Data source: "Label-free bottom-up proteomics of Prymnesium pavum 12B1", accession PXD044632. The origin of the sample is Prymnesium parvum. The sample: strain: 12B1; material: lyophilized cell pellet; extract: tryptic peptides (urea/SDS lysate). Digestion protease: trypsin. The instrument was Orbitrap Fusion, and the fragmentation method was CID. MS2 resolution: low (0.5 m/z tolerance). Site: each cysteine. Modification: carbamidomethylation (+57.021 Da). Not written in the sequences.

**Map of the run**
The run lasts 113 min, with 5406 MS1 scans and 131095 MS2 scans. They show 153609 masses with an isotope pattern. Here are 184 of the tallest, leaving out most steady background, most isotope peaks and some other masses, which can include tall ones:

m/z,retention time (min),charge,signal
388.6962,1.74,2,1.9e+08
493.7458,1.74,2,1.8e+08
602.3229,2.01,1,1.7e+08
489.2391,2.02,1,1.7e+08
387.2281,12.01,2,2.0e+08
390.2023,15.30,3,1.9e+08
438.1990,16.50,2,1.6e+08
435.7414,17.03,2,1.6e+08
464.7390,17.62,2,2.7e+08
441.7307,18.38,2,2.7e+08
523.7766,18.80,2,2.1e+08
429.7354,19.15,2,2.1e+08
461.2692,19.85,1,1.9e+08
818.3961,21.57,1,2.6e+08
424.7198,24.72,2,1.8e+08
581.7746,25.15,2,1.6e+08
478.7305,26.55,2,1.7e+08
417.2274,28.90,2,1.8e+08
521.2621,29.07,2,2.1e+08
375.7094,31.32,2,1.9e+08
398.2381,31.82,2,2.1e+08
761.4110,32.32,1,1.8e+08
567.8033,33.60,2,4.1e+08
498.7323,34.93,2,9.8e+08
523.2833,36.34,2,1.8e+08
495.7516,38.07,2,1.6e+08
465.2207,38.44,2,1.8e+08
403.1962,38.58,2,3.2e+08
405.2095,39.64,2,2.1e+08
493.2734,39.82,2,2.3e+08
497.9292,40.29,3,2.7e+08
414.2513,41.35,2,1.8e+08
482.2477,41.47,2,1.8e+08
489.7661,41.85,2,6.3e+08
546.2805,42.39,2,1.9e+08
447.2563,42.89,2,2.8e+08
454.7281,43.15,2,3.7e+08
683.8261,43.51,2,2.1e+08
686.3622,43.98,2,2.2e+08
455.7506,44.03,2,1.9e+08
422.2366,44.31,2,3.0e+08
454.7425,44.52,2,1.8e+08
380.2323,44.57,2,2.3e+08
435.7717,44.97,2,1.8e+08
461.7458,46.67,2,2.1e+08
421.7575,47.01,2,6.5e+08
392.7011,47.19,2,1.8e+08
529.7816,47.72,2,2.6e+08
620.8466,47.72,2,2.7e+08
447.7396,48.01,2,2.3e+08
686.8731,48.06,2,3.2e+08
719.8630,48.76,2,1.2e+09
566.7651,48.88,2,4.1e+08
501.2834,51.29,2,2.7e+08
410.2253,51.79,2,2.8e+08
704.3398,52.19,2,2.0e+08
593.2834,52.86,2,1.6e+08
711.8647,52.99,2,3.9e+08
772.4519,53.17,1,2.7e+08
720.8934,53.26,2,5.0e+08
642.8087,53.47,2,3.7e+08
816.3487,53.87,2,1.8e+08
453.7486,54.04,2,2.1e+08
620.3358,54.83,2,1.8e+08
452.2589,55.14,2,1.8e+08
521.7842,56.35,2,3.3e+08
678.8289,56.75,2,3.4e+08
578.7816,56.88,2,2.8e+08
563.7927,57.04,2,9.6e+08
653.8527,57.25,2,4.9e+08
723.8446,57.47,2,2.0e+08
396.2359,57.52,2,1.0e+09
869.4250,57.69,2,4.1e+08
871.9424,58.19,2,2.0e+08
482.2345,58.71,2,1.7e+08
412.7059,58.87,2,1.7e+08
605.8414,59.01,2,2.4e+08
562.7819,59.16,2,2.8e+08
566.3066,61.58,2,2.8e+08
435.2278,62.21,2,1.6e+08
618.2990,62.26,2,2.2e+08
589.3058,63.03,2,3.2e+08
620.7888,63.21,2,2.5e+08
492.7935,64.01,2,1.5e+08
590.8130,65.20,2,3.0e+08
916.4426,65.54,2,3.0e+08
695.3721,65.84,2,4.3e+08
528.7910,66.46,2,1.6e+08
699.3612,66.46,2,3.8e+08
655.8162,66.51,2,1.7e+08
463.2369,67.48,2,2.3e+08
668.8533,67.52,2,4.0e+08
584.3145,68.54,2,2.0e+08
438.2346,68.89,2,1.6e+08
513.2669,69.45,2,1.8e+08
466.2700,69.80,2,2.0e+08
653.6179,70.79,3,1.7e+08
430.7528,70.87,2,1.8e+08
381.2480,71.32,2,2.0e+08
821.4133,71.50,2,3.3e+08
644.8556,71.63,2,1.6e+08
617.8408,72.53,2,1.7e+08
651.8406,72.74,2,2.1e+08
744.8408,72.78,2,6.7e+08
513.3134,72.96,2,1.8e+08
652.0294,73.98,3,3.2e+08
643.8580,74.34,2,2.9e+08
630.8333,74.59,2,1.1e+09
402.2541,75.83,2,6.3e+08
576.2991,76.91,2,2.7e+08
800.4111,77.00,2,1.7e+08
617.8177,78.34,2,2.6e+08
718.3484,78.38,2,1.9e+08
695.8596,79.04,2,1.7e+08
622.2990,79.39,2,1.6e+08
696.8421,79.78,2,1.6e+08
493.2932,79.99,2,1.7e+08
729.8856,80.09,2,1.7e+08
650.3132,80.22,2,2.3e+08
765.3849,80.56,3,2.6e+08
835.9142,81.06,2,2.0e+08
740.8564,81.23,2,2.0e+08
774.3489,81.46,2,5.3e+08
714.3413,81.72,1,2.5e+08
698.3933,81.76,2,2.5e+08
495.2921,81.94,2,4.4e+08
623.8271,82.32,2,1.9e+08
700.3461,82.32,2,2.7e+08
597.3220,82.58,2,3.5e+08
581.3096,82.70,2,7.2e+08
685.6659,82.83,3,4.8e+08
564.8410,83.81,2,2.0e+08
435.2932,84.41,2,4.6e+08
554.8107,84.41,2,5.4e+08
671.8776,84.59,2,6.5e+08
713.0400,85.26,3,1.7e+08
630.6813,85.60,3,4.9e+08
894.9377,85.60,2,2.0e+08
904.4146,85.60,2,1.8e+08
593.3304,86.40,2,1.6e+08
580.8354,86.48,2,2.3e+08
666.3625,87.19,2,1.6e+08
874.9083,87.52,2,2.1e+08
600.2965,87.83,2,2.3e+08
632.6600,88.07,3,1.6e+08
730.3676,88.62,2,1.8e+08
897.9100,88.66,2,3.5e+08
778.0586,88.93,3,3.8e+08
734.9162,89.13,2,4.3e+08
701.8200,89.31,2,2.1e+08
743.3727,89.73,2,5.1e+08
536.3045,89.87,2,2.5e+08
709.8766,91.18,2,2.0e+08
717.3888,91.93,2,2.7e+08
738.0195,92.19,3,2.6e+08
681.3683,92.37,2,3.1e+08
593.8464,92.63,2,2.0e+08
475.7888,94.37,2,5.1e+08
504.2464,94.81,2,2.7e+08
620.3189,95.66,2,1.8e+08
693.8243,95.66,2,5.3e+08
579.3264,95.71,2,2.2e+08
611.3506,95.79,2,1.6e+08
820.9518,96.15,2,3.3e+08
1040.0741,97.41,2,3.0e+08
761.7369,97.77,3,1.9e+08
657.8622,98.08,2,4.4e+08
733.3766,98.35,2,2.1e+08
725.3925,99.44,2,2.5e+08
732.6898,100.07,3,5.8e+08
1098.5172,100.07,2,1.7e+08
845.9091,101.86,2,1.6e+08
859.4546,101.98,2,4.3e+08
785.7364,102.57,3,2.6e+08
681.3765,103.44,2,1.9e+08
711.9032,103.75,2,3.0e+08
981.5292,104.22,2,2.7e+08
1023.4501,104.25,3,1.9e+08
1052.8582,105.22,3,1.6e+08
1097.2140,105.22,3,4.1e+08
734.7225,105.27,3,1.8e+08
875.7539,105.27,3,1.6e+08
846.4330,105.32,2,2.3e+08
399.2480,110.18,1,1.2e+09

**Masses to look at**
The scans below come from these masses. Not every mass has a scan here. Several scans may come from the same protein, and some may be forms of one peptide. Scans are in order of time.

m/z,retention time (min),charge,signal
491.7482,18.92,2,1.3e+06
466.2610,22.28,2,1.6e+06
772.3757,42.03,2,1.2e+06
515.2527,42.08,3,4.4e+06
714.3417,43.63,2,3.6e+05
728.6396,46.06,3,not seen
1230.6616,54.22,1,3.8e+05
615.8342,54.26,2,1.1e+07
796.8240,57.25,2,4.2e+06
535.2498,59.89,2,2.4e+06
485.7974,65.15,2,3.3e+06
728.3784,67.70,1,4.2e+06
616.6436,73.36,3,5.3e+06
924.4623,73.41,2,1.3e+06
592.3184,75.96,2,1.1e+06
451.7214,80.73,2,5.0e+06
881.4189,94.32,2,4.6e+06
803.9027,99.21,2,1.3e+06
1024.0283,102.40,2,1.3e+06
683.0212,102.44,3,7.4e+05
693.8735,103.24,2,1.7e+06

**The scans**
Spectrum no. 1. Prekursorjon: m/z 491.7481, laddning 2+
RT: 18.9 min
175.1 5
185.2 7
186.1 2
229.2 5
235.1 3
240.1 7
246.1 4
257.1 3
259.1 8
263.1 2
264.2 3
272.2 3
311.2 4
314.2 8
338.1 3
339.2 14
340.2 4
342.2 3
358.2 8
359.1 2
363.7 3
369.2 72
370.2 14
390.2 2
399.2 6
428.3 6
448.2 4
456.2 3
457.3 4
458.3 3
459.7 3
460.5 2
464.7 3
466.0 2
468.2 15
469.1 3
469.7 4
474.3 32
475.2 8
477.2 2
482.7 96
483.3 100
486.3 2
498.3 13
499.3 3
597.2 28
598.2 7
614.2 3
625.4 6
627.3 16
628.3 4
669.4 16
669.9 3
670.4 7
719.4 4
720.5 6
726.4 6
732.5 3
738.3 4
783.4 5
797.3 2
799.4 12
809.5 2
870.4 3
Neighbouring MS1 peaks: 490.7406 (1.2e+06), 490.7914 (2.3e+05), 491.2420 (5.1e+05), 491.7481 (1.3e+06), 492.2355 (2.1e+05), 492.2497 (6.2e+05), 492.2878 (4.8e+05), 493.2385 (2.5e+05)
Best hit: QQVEEPPR (confidence 99%)
Source protein: SFR19-like C-terminal domain-containing protein (AB1Y20_017639, A0AB34JQ16)
Fragment ions:
mz,ion
175.1,y1
229.2,a2
240.1,b2-NH3
257.1,b2
272.2,y2
338.1,b3-H2O
339.2,b3-NH3
369.2,y3
370.2,y3 13C
468.2,b4-NH3
469.1,b4-NH3 13C
482.7,parent-H2O++
498.3,y4
499.3,y4 13C
597.2,b5-NH3
598.2,b5-NH3 13C
614.2,b5
627.3,y5
628.3,y5 13C
726.4,y6

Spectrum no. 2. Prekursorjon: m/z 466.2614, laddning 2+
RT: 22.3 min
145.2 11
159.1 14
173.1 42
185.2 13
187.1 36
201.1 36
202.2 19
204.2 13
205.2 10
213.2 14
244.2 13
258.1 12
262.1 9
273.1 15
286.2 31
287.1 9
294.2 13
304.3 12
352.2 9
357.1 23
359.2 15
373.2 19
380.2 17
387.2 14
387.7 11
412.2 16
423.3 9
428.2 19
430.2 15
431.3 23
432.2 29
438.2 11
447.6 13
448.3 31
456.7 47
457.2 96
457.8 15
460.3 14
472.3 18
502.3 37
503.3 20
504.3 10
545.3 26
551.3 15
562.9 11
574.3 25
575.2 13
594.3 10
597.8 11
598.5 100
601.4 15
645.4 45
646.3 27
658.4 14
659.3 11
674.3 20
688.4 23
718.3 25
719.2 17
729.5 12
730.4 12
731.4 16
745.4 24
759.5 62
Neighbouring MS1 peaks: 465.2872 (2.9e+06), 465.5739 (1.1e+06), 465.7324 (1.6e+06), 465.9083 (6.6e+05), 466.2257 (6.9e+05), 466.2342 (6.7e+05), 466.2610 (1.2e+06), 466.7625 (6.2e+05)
Best hit: TAASVAAAAAK (confidence 99%)
Source protein: Vesicle-fusing ATPase (AB1Y20_010555, A0AB34IRU6)
Fragment ions:
mz,ion
145.2,a2
173.1,b2
201.1,y2-NH3
244.2,b3
430.2,b5
431.3,y5
457.2,parent-H2O++
502.3,y6
601.4,y7
688.4,y8
759.5,y9

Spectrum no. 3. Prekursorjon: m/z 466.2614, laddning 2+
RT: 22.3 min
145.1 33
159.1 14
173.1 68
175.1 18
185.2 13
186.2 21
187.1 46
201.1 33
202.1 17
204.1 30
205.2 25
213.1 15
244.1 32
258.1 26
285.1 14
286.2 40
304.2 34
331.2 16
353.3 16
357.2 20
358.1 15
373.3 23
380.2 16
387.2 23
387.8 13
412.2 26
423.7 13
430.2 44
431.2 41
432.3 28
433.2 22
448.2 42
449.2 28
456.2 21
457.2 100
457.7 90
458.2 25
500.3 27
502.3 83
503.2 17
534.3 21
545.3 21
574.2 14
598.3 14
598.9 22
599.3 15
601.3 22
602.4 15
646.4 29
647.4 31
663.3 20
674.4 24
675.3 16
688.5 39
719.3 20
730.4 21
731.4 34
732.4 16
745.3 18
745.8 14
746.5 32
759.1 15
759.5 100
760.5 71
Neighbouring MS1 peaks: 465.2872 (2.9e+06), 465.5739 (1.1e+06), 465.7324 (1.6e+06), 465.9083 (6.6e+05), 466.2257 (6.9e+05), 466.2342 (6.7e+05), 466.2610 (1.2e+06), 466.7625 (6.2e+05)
Same precursor as scan 2 and at about the same time. Recurring here: scan 2's b2, b3, b5, y5, y6, y7, y8 and y9.
Best hit: TAASVAAAAAK (confidence 98%)
Source protein: Vesicle-fusing ATPase (AB1Y20_010555, A0AB34IRU6)
Fragment ions:
mz,ion
145.1,a2
173.1,b2
244.1,b3
331.2,b4
380.2,y9++
412.2,b5-H2O
430.2,b5
431.2,y5
457.2,parent-H2O++
502.3,y6
503.2,y6 13C
601.3,y7
688.5,y8
759.5,y9

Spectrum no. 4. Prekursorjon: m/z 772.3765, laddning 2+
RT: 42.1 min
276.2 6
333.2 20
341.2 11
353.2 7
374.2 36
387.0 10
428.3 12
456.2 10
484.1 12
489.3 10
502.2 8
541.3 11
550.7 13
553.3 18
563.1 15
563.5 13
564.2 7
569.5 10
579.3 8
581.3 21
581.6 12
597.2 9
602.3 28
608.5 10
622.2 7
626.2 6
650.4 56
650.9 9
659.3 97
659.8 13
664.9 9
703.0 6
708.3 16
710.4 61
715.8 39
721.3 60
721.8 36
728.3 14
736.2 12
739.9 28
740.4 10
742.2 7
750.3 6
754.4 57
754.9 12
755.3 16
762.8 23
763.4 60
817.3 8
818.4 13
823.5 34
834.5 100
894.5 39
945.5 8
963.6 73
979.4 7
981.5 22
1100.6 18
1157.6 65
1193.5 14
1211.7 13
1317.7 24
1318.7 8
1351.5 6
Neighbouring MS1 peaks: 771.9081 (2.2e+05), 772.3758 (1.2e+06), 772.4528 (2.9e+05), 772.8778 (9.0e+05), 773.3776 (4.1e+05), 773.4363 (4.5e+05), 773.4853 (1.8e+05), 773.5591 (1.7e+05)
Best hit: LLCGHELASTEASR (confidence 99%)
Source protein: Uncharacterized protein (AB1Y20_004969, A0AB34J568)
Fragment ions:
mz,ion
333.2,y3
550.7,y10++
553.3,a5
563.5,y5 or b5-H2O
579.3,y11++
581.3,b5
650.4,y6
659.3,y12++
710.4,b6
715.8,y13++
721.3,y7
763.4,parent-H2O++
823.5,b7
834.5,y8
894.5,b8
945.5,y9-H2O
963.6,y9
981.5,b9
1100.6,y10
1157.6,y11
1193.5,b11-H2O
1211.7,b11
1317.7,y12
1318.7,y12 13C
1351.5,b13-H2O

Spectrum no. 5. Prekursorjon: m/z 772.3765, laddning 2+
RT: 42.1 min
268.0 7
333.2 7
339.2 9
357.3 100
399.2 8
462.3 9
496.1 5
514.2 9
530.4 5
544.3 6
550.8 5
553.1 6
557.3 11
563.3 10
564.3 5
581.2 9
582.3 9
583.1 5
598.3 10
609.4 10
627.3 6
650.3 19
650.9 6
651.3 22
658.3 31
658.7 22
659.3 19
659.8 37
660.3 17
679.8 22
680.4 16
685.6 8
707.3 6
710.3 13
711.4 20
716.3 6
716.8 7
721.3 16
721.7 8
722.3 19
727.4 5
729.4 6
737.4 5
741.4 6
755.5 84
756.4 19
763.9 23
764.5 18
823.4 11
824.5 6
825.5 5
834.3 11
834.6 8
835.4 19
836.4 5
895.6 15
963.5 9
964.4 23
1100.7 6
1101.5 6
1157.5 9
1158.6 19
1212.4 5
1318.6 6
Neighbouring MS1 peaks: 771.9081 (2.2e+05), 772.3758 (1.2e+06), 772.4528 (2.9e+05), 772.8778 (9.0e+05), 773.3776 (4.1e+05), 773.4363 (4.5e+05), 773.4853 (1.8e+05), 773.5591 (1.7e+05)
The same precursor as scan 4 and at about the same time. The peaks in common include that scan's y3, y6, y7, y8, y9, y10++, y11 and y12++.
Best hit: LLCGHELASTEASR (confidence 99%)
Source protein: Uncharacterized protein (AB1Y20_004969, A0AB34J568)
Fragment ions:
mz,ion
333.2,y3
462.3,y4
550.8,y10++
563.3,y5 or b5-H2O
581.2,b5
650.3,y6
659.8,y12++
710.3,b6
721.3,y7
823.4,b7
824.5,b7 13C
834.3,y8
963.5,y9
1157.5,y11

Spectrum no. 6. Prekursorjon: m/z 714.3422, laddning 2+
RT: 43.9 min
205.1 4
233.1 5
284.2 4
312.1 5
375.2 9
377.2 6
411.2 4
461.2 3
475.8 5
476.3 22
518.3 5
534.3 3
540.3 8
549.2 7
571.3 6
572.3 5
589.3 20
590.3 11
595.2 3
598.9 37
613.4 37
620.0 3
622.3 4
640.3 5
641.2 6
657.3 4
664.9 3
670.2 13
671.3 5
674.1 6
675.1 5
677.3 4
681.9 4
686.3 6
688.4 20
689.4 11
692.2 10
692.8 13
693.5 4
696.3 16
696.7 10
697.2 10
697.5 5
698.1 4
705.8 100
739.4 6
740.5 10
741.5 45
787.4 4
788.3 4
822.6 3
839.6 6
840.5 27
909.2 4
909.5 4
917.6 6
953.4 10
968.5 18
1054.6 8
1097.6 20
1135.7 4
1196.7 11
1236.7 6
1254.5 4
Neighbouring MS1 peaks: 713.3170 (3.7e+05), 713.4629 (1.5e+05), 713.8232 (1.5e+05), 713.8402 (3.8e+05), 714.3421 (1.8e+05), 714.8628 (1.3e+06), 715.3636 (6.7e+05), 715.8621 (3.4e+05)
Best hit: unknown

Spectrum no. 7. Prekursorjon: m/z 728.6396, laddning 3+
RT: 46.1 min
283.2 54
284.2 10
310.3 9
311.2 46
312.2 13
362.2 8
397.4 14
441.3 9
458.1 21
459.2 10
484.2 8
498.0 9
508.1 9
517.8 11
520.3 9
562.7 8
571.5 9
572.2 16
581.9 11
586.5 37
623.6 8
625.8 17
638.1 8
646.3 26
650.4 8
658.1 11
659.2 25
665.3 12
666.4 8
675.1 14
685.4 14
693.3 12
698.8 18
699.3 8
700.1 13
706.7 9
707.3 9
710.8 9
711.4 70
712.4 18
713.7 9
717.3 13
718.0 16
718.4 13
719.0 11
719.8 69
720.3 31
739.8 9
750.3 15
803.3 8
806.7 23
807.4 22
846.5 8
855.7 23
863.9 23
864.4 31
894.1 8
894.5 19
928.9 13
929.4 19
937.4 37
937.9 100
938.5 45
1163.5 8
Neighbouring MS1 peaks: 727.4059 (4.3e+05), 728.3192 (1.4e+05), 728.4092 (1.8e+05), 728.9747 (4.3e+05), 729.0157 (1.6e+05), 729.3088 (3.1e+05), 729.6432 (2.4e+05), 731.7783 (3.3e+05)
Best hit: FYFNSENNEDGEKTM(+15.99)QSK (confidence 90%)
Source protein: Uncharacterized protein (AB1Y20_004969, A0AB34J568)
Fragment ions:
mz,ion
283.2,a2
311.2,b2
362.2,y3
458.1,b3
520.3,y9++
572.2,b4
650.4,b11-H2O++
659.2,b5 or b11++
698.8,y12++
720.3,y6-H2O
806.7,y14++
863.9,y15++
937.9,y16++

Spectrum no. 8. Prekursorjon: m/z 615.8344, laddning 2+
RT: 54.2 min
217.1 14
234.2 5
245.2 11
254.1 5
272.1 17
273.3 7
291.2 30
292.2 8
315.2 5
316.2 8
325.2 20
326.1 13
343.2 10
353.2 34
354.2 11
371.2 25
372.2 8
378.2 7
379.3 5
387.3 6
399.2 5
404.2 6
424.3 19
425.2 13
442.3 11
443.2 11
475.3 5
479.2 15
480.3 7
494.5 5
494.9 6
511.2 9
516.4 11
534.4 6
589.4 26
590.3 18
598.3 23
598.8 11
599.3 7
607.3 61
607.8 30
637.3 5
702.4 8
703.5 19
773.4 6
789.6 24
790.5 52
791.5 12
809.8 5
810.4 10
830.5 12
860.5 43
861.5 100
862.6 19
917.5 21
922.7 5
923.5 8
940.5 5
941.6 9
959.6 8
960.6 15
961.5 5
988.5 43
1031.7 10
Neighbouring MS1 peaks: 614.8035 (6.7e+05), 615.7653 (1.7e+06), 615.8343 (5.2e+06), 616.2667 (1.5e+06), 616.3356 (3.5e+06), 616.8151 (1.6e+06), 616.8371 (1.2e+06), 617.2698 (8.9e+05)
Best hit: EAAVASINAIGSK (confidence 99%)
Source protein: Uncharacterized protein (AB1Y20_004969, A0AB34J568)
Fragment ions:
mz,ion
217.1,y2-NH3
234.2,y2
254.1,b3-H2O
272.1,b3
291.2,y3
343.2,a4
353.2,b4-H2O
354.2,b4-H2O 13C
371.2,b4
372.2,b4 13C
387.3,y4-NH3
404.2,y4
424.3,b5-H2O
442.3,b5
475.3,y5
511.2,b6-H2O
589.4,y6
702.4,y7
789.6,y8
810.4,b9-NH3
860.5,y9
923.5,b10-NH3
940.5,b10
941.6,y10-H2O
959.6,y10

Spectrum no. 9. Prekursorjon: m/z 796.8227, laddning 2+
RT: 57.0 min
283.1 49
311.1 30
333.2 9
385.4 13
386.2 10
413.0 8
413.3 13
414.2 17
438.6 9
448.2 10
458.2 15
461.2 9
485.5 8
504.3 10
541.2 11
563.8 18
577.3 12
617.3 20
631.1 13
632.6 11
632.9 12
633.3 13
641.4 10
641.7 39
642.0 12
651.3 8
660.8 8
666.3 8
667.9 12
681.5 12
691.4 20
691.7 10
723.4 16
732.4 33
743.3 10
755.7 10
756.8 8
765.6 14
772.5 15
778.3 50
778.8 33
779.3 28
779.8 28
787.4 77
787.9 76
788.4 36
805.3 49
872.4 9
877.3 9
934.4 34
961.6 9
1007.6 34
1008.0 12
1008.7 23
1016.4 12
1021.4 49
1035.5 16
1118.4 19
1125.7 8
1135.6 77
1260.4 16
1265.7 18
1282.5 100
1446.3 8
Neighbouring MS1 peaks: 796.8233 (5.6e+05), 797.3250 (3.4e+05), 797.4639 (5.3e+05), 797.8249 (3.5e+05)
Best hit: FYFNSENNEDGEK (confidence 99%)
Source protein: Uncharacterized protein (AB1Y20_004969, A0AB34J568)
Fragment ions:
mz,ion
283.1,a2
311.1,b2
333.2,y3
448.2,y4
458.2,b3
577.3,y5
641.7,y11++
691.4,y6
723.4,y12++
787.9,parent-H2O++
805.3,y7
934.4,y8
1016.4,b8
1021.4,y9
1118.4,y10-NH3
1135.6,y10
1260.4,b10
1282.5,y11

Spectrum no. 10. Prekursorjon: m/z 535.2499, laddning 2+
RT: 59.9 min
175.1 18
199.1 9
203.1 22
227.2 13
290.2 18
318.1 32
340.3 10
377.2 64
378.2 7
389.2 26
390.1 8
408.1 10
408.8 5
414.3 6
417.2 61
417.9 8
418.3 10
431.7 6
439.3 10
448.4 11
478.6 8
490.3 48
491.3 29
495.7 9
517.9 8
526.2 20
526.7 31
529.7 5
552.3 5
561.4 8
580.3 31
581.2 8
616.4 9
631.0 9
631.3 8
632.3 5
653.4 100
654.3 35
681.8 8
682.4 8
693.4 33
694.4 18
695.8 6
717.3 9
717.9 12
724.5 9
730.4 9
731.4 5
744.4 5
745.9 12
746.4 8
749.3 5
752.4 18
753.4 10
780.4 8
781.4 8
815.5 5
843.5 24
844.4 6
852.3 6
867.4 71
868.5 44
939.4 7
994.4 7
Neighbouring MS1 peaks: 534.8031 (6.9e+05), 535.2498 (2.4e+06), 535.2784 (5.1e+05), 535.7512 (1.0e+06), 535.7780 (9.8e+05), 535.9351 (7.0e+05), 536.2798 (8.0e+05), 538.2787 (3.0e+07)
Best hit: AMDVYLSDR (confidence 99%)
Source protein: Uncharacterized protein (AB1Y20_004969, A0AB34J568)
Fragment ions:
mz,ion
175.1,y1 or a2
203.1,b2
290.2,y2 or a3
318.1,b3
377.2,y3
378.2,y3 13C
389.2,a4
417.2,b4
490.3,y4
526.7,parent-H2O++
552.3,a5
580.3,b5
581.2,b5 13C
653.4,y5
654.3,y5 13C
693.4,b6
694.4,b6 13C
752.4,y6
753.4,y6 13C
780.4,b7
867.4,y7
868.5,y7 13C

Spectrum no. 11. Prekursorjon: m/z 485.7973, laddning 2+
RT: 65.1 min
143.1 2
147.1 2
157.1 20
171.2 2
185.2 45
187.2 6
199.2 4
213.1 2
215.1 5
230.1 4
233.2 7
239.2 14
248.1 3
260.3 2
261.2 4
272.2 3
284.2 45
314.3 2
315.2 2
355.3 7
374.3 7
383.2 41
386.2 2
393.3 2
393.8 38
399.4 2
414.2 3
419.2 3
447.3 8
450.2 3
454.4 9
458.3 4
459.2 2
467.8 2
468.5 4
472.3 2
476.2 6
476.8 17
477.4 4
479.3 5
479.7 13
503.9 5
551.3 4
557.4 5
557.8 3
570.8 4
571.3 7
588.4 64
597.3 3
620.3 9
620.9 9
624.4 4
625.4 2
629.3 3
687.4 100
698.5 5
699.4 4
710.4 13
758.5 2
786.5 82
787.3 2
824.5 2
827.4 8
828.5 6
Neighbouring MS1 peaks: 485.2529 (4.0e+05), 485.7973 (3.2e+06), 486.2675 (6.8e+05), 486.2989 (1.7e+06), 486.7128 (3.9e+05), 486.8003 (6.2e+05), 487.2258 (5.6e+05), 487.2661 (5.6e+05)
Best hit: ALVVVDNLK (confidence 99%)
Source protein: Uncharacterized protein (AB1Y20_004969, A0AB34J568)
Fragment ions:
mz,ion
147.1,y1
157.1,a2
185.2,b2
260.3,y2
284.2,b3
355.3,a4
374.3,y3
383.2,b4
393.8,y7++
454.4,a5
472.3,y4-NH3
476.8,parent-H2O++
588.4,y5
597.3,b6
687.4,y6
786.5,y7
824.5,b8

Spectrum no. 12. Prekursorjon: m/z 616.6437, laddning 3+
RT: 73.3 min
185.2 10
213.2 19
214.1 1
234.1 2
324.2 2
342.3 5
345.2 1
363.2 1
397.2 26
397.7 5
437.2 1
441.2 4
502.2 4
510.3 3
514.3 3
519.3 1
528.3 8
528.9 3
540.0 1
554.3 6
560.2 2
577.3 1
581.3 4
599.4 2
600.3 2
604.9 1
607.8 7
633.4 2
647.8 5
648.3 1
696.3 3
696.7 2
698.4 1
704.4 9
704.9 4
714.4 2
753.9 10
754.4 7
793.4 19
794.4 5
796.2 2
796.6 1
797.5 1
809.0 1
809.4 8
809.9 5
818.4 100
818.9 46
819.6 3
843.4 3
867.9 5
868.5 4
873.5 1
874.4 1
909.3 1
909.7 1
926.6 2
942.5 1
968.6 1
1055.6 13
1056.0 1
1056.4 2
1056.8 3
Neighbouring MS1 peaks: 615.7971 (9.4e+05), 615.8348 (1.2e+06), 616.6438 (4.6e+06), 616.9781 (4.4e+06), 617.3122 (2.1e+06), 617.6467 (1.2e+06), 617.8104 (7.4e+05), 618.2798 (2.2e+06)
Best hit: IVEVLKEDEPDAFESK (confidence 99%)
Source protein: Uncharacterized protein (AB1Y20_004969, A0AB34J568)
Fragment ions:
mz,ion
185.2,a2
213.2,b2
234.1,y2
342.3,b3
397.2,y7++
441.2,b4
528.3,b9++
554.3,b5
581.3,y5
647.8,y11++
696.3,y6
704.4,y12++
753.9,y13++
793.4,y7
809.4,y14-H2O++
818.4,y14++
867.9,y15++
926.6,b8
1055.6,b9

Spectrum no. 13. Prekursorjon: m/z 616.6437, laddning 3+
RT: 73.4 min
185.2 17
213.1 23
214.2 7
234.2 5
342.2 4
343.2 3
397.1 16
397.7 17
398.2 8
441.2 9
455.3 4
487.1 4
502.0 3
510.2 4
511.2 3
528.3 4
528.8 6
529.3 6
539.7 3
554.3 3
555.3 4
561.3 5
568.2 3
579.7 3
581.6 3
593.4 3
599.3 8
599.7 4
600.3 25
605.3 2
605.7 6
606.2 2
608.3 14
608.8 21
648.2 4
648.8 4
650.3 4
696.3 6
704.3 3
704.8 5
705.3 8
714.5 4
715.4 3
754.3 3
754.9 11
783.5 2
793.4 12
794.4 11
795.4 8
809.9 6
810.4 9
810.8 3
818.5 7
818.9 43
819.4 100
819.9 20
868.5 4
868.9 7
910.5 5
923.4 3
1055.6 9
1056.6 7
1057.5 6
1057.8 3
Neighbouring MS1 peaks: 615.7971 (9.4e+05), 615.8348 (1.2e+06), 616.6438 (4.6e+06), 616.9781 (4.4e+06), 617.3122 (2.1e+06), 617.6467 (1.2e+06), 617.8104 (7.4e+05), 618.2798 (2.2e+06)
Same precursor as scan 12 and at about the same time. Recurring here: scan 12's b5, b9, b9++, y2, y6, y7, y12++ and y14++.
Best hit: IVEVLKEDEPDAFESK (confidence 99%)
Source protein: Uncharacterized protein (AB1Y20_004969, A0AB34J568)
Fragment ions:
mz,ion
185.2,a2
213.1,b2
234.2,y2
342.2,b3
441.2,b4
510.2,y4
528.3,b9++
554.3,b5
696.3,y6
704.3,y12++
793.4,y7
818.5,y14++
1055.6,b9
1056.6,b9 13C

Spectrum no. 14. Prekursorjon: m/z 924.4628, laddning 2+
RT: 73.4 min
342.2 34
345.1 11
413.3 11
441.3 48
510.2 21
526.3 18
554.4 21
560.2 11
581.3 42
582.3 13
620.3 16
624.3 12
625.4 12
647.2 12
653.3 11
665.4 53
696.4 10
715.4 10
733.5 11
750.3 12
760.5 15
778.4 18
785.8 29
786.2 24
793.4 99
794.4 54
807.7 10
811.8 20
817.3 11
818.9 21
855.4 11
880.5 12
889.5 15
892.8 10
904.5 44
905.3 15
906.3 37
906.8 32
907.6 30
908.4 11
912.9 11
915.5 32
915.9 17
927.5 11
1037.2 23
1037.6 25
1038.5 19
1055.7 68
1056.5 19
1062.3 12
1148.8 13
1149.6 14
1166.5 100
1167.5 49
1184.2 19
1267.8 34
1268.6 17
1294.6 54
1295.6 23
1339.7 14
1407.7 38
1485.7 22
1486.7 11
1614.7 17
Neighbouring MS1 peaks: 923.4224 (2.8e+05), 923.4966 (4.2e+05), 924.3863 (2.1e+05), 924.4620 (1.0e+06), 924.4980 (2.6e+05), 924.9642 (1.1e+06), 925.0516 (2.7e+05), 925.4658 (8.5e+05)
The same neutral mass as scan 12, in a different charge state and at about the same time. The peaks in common include that scan's b3, b4, b5, b9, y5, y6 and y7.
Best hit: IVEVLKEDEPDAFESK (confidence 99%)
Source protein: Uncharacterized protein (AB1Y20_004969, A0AB34J568)
Fragment ions:
mz,ion
342.2,b3
413.3,a4
441.3,b4
510.2,y4
526.3,a5
554.4,b5
581.3,y5
582.3,y5 13C
665.4,b6-NH3
696.4,y6
793.4,y7
794.4,y7 13C
915.5,parent-H2O++
1037.6,b9-H2O or y9
1055.7,b9
1056.5,b9 13C
1166.5,y10
1167.5,y10 13C
1267.8,b11
1294.6,y11
1295.6,y11 13C
1407.7,y12
1485.7,b13
1486.7,b13 13C
1614.7,b14

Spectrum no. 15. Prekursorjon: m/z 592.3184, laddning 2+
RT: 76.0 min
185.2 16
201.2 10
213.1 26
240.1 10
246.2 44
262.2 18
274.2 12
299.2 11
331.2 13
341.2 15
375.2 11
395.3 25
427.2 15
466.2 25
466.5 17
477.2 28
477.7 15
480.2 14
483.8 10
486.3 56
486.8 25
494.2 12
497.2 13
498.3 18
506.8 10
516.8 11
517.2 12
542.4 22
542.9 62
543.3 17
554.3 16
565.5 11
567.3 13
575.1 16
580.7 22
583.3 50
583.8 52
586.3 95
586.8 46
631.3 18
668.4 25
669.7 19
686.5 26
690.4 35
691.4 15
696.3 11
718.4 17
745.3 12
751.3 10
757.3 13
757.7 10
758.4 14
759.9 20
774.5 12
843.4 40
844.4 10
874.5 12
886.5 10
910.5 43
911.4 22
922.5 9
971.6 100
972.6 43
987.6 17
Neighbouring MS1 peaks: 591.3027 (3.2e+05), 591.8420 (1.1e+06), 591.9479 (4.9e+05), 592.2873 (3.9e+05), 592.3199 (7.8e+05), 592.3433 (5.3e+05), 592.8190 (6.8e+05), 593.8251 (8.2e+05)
Best hit: LVQDYVATFK (confidence 95%)
Source protein: SFR19-like C-terminal domain-containing protein (AB1Y20_017639, A0AB34JQ16)
Fragment ions:
mz,ion
185.2,a2
213.1,b2
341.2,b3
395.3,y3
466.2,y4
486.3,y8++
565.5,y5
583.3,parent-H2O++
718.4,b6
843.4,y7
844.4,y7 13C
971.6,y8
972.6,y8 13C

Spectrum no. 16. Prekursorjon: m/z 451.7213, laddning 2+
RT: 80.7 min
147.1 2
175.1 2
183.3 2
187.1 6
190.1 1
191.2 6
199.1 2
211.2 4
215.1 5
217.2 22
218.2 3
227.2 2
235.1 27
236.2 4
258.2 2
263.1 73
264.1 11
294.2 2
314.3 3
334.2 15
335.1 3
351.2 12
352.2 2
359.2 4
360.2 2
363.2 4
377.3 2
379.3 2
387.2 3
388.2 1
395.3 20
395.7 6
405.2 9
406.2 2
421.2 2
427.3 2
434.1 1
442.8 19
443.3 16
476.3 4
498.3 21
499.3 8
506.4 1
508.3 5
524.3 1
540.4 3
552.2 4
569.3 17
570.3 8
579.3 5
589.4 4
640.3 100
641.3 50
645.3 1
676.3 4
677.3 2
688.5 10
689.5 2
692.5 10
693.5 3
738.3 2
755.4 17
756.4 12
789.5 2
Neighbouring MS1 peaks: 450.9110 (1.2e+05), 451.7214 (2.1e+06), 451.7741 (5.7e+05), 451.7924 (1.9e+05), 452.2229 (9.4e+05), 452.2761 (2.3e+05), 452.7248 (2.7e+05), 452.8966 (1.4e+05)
Best hit: FDAAFGFK (confidence 99%)
Source protein: Uncharacterized protein (AB1Y20_004969, A0AB34J568)
Fragment ions:
mz,ion
147.1,y1
235.1,a2
263.1,b2
294.2,y2
334.2,b3
351.2,y3
352.2,y3 13C
387.2,b4-H2O
405.2,b4
406.2,b4 13C
442.8,parent-H2O++
498.3,y4
499.3,y4 13C
552.2,b5
569.3,y5
570.3,y5 13C
640.3,y6
641.3,y6 13C
755.4,y7
756.4,b7

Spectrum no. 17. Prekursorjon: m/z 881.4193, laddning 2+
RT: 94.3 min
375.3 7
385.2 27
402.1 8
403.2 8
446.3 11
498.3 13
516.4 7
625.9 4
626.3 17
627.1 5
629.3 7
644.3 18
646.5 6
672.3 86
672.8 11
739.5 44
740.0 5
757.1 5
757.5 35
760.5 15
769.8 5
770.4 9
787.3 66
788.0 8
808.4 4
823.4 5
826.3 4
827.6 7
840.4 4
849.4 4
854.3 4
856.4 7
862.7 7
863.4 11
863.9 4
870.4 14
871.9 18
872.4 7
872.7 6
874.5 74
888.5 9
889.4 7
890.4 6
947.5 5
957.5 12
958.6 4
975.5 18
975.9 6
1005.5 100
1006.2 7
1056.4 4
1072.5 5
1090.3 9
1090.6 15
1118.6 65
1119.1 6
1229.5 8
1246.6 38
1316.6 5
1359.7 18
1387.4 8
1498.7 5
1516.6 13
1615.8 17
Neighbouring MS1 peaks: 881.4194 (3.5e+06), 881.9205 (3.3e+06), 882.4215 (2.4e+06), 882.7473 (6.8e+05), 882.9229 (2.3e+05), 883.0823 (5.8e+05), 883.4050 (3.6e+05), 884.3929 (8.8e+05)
Best hit: EICLQLMSDPEAEVK (confidence 99%)
Source protein: Uncharacterized protein (AB1Y20_004969, A0AB34J568)
Fragment ions:
mz,ion
385.2,b3-H2O
446.3,y4
498.3,b4-H2O
516.4,b4
626.3,b5-H2O
627.1,b5-H2O 13C
644.3,b5
672.3,y6
739.5,b6-H2O
757.5,b6
760.5,y13++
770.4,y7-NH3
787.3,y7
856.4,y8-H2O
870.4,b7-H2O
872.4,parent-H2O++
874.5,y8
888.5,b7
947.5,a8
957.5,b8-H2O
975.5,b8
1005.5,y9
1072.5,b9-H2O
1090.6,b9
1118.6,y10
1229.5,y11-NH3
1246.6,y11
1316.6,b11
1359.7,y12
1387.4,b12
1498.7,b13-H2O
1516.6,b13
1615.8,b14

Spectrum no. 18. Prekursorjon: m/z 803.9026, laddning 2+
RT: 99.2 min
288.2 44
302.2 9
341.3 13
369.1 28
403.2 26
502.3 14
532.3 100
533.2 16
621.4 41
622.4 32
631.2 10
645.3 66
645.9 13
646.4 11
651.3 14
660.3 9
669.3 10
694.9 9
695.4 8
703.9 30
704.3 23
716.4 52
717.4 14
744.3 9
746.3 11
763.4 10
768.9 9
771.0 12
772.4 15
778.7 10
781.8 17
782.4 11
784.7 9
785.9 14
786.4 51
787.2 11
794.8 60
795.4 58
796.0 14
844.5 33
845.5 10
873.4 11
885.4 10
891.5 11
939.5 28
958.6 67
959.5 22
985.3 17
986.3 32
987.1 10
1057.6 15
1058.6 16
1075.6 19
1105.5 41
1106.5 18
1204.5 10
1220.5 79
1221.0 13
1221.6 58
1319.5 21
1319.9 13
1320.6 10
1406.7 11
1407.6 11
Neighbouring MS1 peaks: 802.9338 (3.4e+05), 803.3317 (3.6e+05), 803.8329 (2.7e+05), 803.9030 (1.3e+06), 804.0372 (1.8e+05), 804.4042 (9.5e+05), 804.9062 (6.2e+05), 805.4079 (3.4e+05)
Best hit: VTSVDFNQAIEDLR (confidence 99%)
Source protein: Vesicle-fusing ATPase (AB1Y20_010555, A0AB34IRU6)
Fragment ions:
mz,ion
288.2,y2 or b3
369.1,b4-H2O
403.2,y3
502.3,b5
532.3,y4
533.2,y4 13C
631.2,b6-H2O
645.3,y5
703.9,y12++
716.4,y6
717.4,y6 13C
746.3,b7-NH3
763.4,b7
794.8,parent-H2O++
844.5,y7
845.5,y7 13C
873.4,b8-H2O
891.5,b8
958.6,y8
959.5,y8 13C
1057.6,b10-H2O
1058.6,b10-NH3
1075.6,b10
1105.5,y9
1106.5,y9 13C
1204.5,b11
1220.5,y10
1319.5,y11 or b12
1406.7,y12
1407.6,y12 13C

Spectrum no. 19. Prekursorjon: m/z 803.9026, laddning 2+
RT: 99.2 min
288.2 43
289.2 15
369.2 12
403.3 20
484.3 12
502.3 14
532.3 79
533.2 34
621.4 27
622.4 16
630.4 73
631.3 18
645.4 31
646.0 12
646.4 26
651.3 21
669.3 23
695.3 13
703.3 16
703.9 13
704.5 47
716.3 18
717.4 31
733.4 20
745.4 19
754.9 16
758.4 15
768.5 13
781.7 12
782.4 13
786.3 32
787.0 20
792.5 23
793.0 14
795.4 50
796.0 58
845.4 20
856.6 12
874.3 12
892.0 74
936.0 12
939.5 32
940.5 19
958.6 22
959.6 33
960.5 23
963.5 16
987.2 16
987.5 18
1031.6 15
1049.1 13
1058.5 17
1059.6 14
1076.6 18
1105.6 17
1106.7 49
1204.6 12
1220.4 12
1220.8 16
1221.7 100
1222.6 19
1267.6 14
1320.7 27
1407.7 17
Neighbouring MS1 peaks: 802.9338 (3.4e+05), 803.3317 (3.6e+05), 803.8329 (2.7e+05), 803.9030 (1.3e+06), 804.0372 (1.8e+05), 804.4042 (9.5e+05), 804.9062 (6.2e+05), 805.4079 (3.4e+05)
The same precursor as scan 18 and at about the same time. Shared peaks include that scan's b11, y3, y4, y5, y6, y8, y9 and y12++.
Best hit: VTSVDFNQAIEDLR (confidence 99%)
Source protein: Vesicle-fusing ATPase (AB1Y20_010555, A0AB34IRU6)
Fragment ions:
mz,ion
288.2,y2 or b3
369.2,b4-H2O
403.3,y3
484.3,b5-H2O
502.3,b5
532.3,y4
533.2,y4 13C
621.4,a6
645.4,y5
703.9,y12++
716.3,y6
745.4,b7-H2O
958.6,y8
1058.5,b10-NH3
1059.6,b10-NH3 13C
1105.6,y9
1204.6,b11

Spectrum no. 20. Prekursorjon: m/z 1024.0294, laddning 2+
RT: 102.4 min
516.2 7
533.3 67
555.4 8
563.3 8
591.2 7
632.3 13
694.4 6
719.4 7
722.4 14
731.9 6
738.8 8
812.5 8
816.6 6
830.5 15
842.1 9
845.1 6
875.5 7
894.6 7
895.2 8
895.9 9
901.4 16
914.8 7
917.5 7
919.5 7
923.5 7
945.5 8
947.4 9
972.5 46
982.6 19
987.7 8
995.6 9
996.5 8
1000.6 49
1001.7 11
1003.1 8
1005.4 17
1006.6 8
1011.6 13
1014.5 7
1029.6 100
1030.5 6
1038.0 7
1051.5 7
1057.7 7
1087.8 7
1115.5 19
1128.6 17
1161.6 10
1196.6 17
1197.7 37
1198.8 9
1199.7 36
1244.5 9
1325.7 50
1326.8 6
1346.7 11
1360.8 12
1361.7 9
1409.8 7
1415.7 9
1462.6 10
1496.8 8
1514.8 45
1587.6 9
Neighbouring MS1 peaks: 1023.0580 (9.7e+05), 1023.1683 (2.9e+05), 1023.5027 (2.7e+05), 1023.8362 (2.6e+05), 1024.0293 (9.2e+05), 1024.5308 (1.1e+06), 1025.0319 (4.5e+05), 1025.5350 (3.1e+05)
Best hit: TVGTTLQFAVGPNEVPNFR (confidence 99%)
Source protein: GMP phosphodiesterase delta subunit domain-containing protein (AB1Y20_019702, A0AB34JVD3)
Fragment ions:
mz,ion
533.3,y4
555.4,b6-H2O
632.3,y5
830.5,b8-H2O
845.1,y15++
875.5,y7
901.4,b9-H2O
919.5,b9
972.5,y8
1000.6,b10-H2O
1001.7,b10-H2O 13C
1011.6,y9-H2O
1029.6,y9
1030.5,y9 13C
1057.7,b11-H2O
1128.6,y10
1199.7,y11
1346.7,y12
1415.7,b14
1496.8,b15-H2O
1514.8,b15

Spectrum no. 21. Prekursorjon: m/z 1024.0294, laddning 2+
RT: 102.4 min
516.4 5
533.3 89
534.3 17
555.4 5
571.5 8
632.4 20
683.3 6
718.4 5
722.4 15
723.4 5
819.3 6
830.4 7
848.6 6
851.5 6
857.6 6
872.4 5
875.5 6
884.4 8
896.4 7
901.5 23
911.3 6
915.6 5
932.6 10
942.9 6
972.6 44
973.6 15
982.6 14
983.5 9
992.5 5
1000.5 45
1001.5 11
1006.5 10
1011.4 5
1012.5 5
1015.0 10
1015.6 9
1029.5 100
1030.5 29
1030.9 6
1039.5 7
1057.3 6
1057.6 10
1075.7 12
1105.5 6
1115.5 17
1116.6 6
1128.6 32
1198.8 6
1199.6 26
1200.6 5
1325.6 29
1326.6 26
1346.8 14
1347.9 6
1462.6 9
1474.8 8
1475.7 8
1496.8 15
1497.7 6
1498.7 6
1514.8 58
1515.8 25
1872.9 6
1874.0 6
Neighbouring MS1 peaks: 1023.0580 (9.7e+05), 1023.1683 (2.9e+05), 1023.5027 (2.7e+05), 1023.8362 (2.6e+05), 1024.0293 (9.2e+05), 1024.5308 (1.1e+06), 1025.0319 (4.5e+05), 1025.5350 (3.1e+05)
Same precursor as scan 20 and at about the same time. Shared peaks include that scan's y4, y5, y7, y8, y9, y10, y11 and y12.
Best hit: TVGTTLQFAVGPNEVPNFR (confidence 99%)
Source protein: GMP phosphodiesterase delta subunit domain-containing protein (AB1Y20_019702, A0AB34JVD3)
Fragment ions:
mz,ion
516.4,y4-NH3
533.3,y4
534.3,y4 13C
555.4,b6-H2O
632.4,y5
683.3,b7-H2O
830.4,b8-H2O
848.6,b8
857.6,y7-H2O
875.5,y7
901.5,b9-H2O
972.6,y8
1000.5,b10-H2O
1001.5,b10-H2O 13C
1015.0,parent-H2O++
1029.5,y9
1030.5,y9 13C
1057.6,b11-H2O
1075.7,b11
1128.6,y10
1199.6,y11
1200.6,y11 13C
1346.8,y12
1347.9,y12 13C
1474.8,y13
1475.7,y13 13C
1496.8,b15-H2O
1497.7,b15-H2O 13C
1514.8,b15
1515.8,b15 13C
1872.9,b18
1874.0,b18 13C

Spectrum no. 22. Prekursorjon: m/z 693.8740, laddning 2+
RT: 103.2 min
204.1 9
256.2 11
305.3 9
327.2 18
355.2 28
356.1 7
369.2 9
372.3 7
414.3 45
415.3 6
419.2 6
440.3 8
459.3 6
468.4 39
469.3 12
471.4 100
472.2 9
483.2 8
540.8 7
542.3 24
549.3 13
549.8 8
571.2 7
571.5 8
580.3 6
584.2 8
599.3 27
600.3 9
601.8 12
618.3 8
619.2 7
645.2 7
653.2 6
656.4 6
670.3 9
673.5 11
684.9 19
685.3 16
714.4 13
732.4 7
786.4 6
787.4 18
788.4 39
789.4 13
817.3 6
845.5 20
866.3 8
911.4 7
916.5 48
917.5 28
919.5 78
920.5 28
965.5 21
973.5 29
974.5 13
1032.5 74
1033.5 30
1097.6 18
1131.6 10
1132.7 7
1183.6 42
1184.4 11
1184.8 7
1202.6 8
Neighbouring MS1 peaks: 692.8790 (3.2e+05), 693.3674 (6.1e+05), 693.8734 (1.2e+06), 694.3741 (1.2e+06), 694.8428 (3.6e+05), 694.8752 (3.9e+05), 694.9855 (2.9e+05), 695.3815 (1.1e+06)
Best hit: LAAVLMDMAGPLGK (confidence 99%)
Source protein: Uncharacterized protein (AB1Y20_004969, A0AB34J568)
Fragment ions:
mz,ion
204.1,y2
256.2,b3
327.2,a4
355.2,b4
356.1,b4 13C
414.3,y4
415.3,y4 13C
440.3,a5
468.4,b5
469.3,b5 13C
471.4,y5
472.2,y5 13C
542.3,y6
571.5,a6
599.3,b6
600.3,b6 13C
601.8,y12++
656.4,y7-NH3
673.5,y7
684.9,parent-H2O++
714.4,b7
788.4,y8
789.4,y8 13C
845.5,b8
916.5,b9
917.5,b9 13C
919.5,y9
920.5,y9 13C
973.5,b10
974.5,b10 13C
1032.5,y10
1033.5,y10 13C
1131.6,y11
1132.7,y11 13C
1183.6,b12
1202.6,y12

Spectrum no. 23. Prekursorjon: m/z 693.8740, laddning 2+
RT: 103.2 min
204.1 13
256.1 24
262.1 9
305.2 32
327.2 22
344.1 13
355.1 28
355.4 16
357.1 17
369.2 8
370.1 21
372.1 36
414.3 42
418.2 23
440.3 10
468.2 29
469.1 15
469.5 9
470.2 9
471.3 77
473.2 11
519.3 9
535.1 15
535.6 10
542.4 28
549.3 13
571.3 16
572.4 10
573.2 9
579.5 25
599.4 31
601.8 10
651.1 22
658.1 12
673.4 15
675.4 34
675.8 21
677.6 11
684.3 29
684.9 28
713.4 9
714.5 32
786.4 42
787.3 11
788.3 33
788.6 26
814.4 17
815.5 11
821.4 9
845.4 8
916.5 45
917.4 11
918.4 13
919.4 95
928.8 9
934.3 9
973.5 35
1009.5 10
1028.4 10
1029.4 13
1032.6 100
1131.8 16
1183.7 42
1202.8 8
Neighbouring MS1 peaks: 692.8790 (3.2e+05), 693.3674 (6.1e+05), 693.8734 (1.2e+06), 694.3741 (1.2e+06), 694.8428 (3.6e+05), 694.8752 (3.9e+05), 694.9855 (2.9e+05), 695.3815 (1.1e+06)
The same precursor as scan 22 and at about the same time. Shared peaks include that scan's y6, y7, y8, y9, y10, y11, y12 and y12++.
Best hit: LAAVLMDMAGPLGK (confidence 99%)
Source protein: Uncharacterized protein (AB1Y20_004969, A0AB34J568)
Fragment ions:
mz,ion
204.1,y2
256.1,b3
327.2,a4
355.1,b4
414.3,y4
440.3,a5
468.2,b5
471.3,y5
542.4,y6
571.3,a6
599.4,b6
601.8,y12++
673.4,y7
684.9,parent-H2O++
714.5,b7
788.3,y8
845.4,b8
916.5,b9
917.4,b9 13C
919.4,y9
973.5,b10
1032.6,y10
1131.8,y11
1183.7,b12
1202.8,y12

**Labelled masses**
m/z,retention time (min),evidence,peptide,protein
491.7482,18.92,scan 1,QQVEEPPR,SFR19-like C-terminal domain-containing protein (A0AB34JQ16)
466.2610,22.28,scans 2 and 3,TAASVAAAAAK,Vesicle-fusing ATPase (A0AB34IRU6)
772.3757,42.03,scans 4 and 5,LLCGHELASTEASR,Uncharacterized protein (A0AB34J568)
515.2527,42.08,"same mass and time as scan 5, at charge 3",LLCGHELASTEASR,Uncharacterized protein (A0AB34J568)
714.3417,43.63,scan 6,not assigned,-
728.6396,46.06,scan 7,FYFNSENNEDGEKTM(+15.99)QSK,Uncharacterized protein (A0AB34J568)
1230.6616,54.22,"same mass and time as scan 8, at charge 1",EAAVASINAIGSK,Uncharacterized protein (A0AB34J568)
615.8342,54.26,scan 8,EAAVASINAIGSK,Uncharacterized protein (A0AB34J568)
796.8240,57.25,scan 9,FYFNSENNEDGEK,Uncharacterized protein (A0AB34J568)
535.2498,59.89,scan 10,AMDVYLSDR,Uncharacterized protein (A0AB34J568)
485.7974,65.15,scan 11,ALVVVDNLK,Uncharacterized protein (A0AB34J568)
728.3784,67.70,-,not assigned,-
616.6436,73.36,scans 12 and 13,IVEVLKEDEPDAFESK,Uncharacterized protein (A0AB34J568)
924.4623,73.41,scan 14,IVEVLKEDEPDAFESK,Uncharacterized protein (A0AB34J568)
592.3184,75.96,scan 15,LVQDYVATFK,SFR19-like C-terminal domain-containing protein (A0AB34JQ16)
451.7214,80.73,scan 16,FDAAFGFK,Uncharacterized protein (A0AB34J568)
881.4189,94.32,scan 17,EICLQLMSDPEAEVK,Uncharacterized protein (A0AB34J568)
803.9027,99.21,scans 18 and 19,VTSVDFNQAIEDLR,Vesicle-fusing ATPase (A0AB34IRU6)
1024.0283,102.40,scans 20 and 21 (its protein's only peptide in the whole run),TVGTTLQFAVGPNEVPNFR,GMP phosphodiesterase delta subunit domain-containing protein (A0AB34JVD3) (rests on one peptide)
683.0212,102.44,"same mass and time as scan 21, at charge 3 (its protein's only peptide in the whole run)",TVGTTLQFAVGPNEVPNFR,GMP phosphodiesterase delta subunit domain-containing protein (A0AB34JVD3) (rests on one peptide)
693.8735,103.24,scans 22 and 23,LAAVLMDMAGPLGK,Uncharacterized protein (A0AB34J568)

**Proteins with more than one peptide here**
- Scans 1 and 15: 2 peptides of SFR19-like C-terminal domain-containing protein (AB1Y20_017639, A0AB34JQ16). These scans cover residues 281-288 and 471-480 of its 482 residues.
- Scans 2, 3, 18 and 19: 2 peptides of Vesicle-fusing ATPase (AB1Y20_010555, A0AB34IRU6). These scans cover residues 166-176 and 525-538 of its 557 residues.
- Scans 4, 5, 7, 8, 9, 10, 11, 12, 13, 14, 16, 17, 22 and 23: 10 peptides of Uncharacterized protein (AB1Y20_004969, A0AB34J568). These scans cover residues 23-31, 103-115, 174-187, 219-227, 309-323, 365-378 and 454-495 of its 665 residues.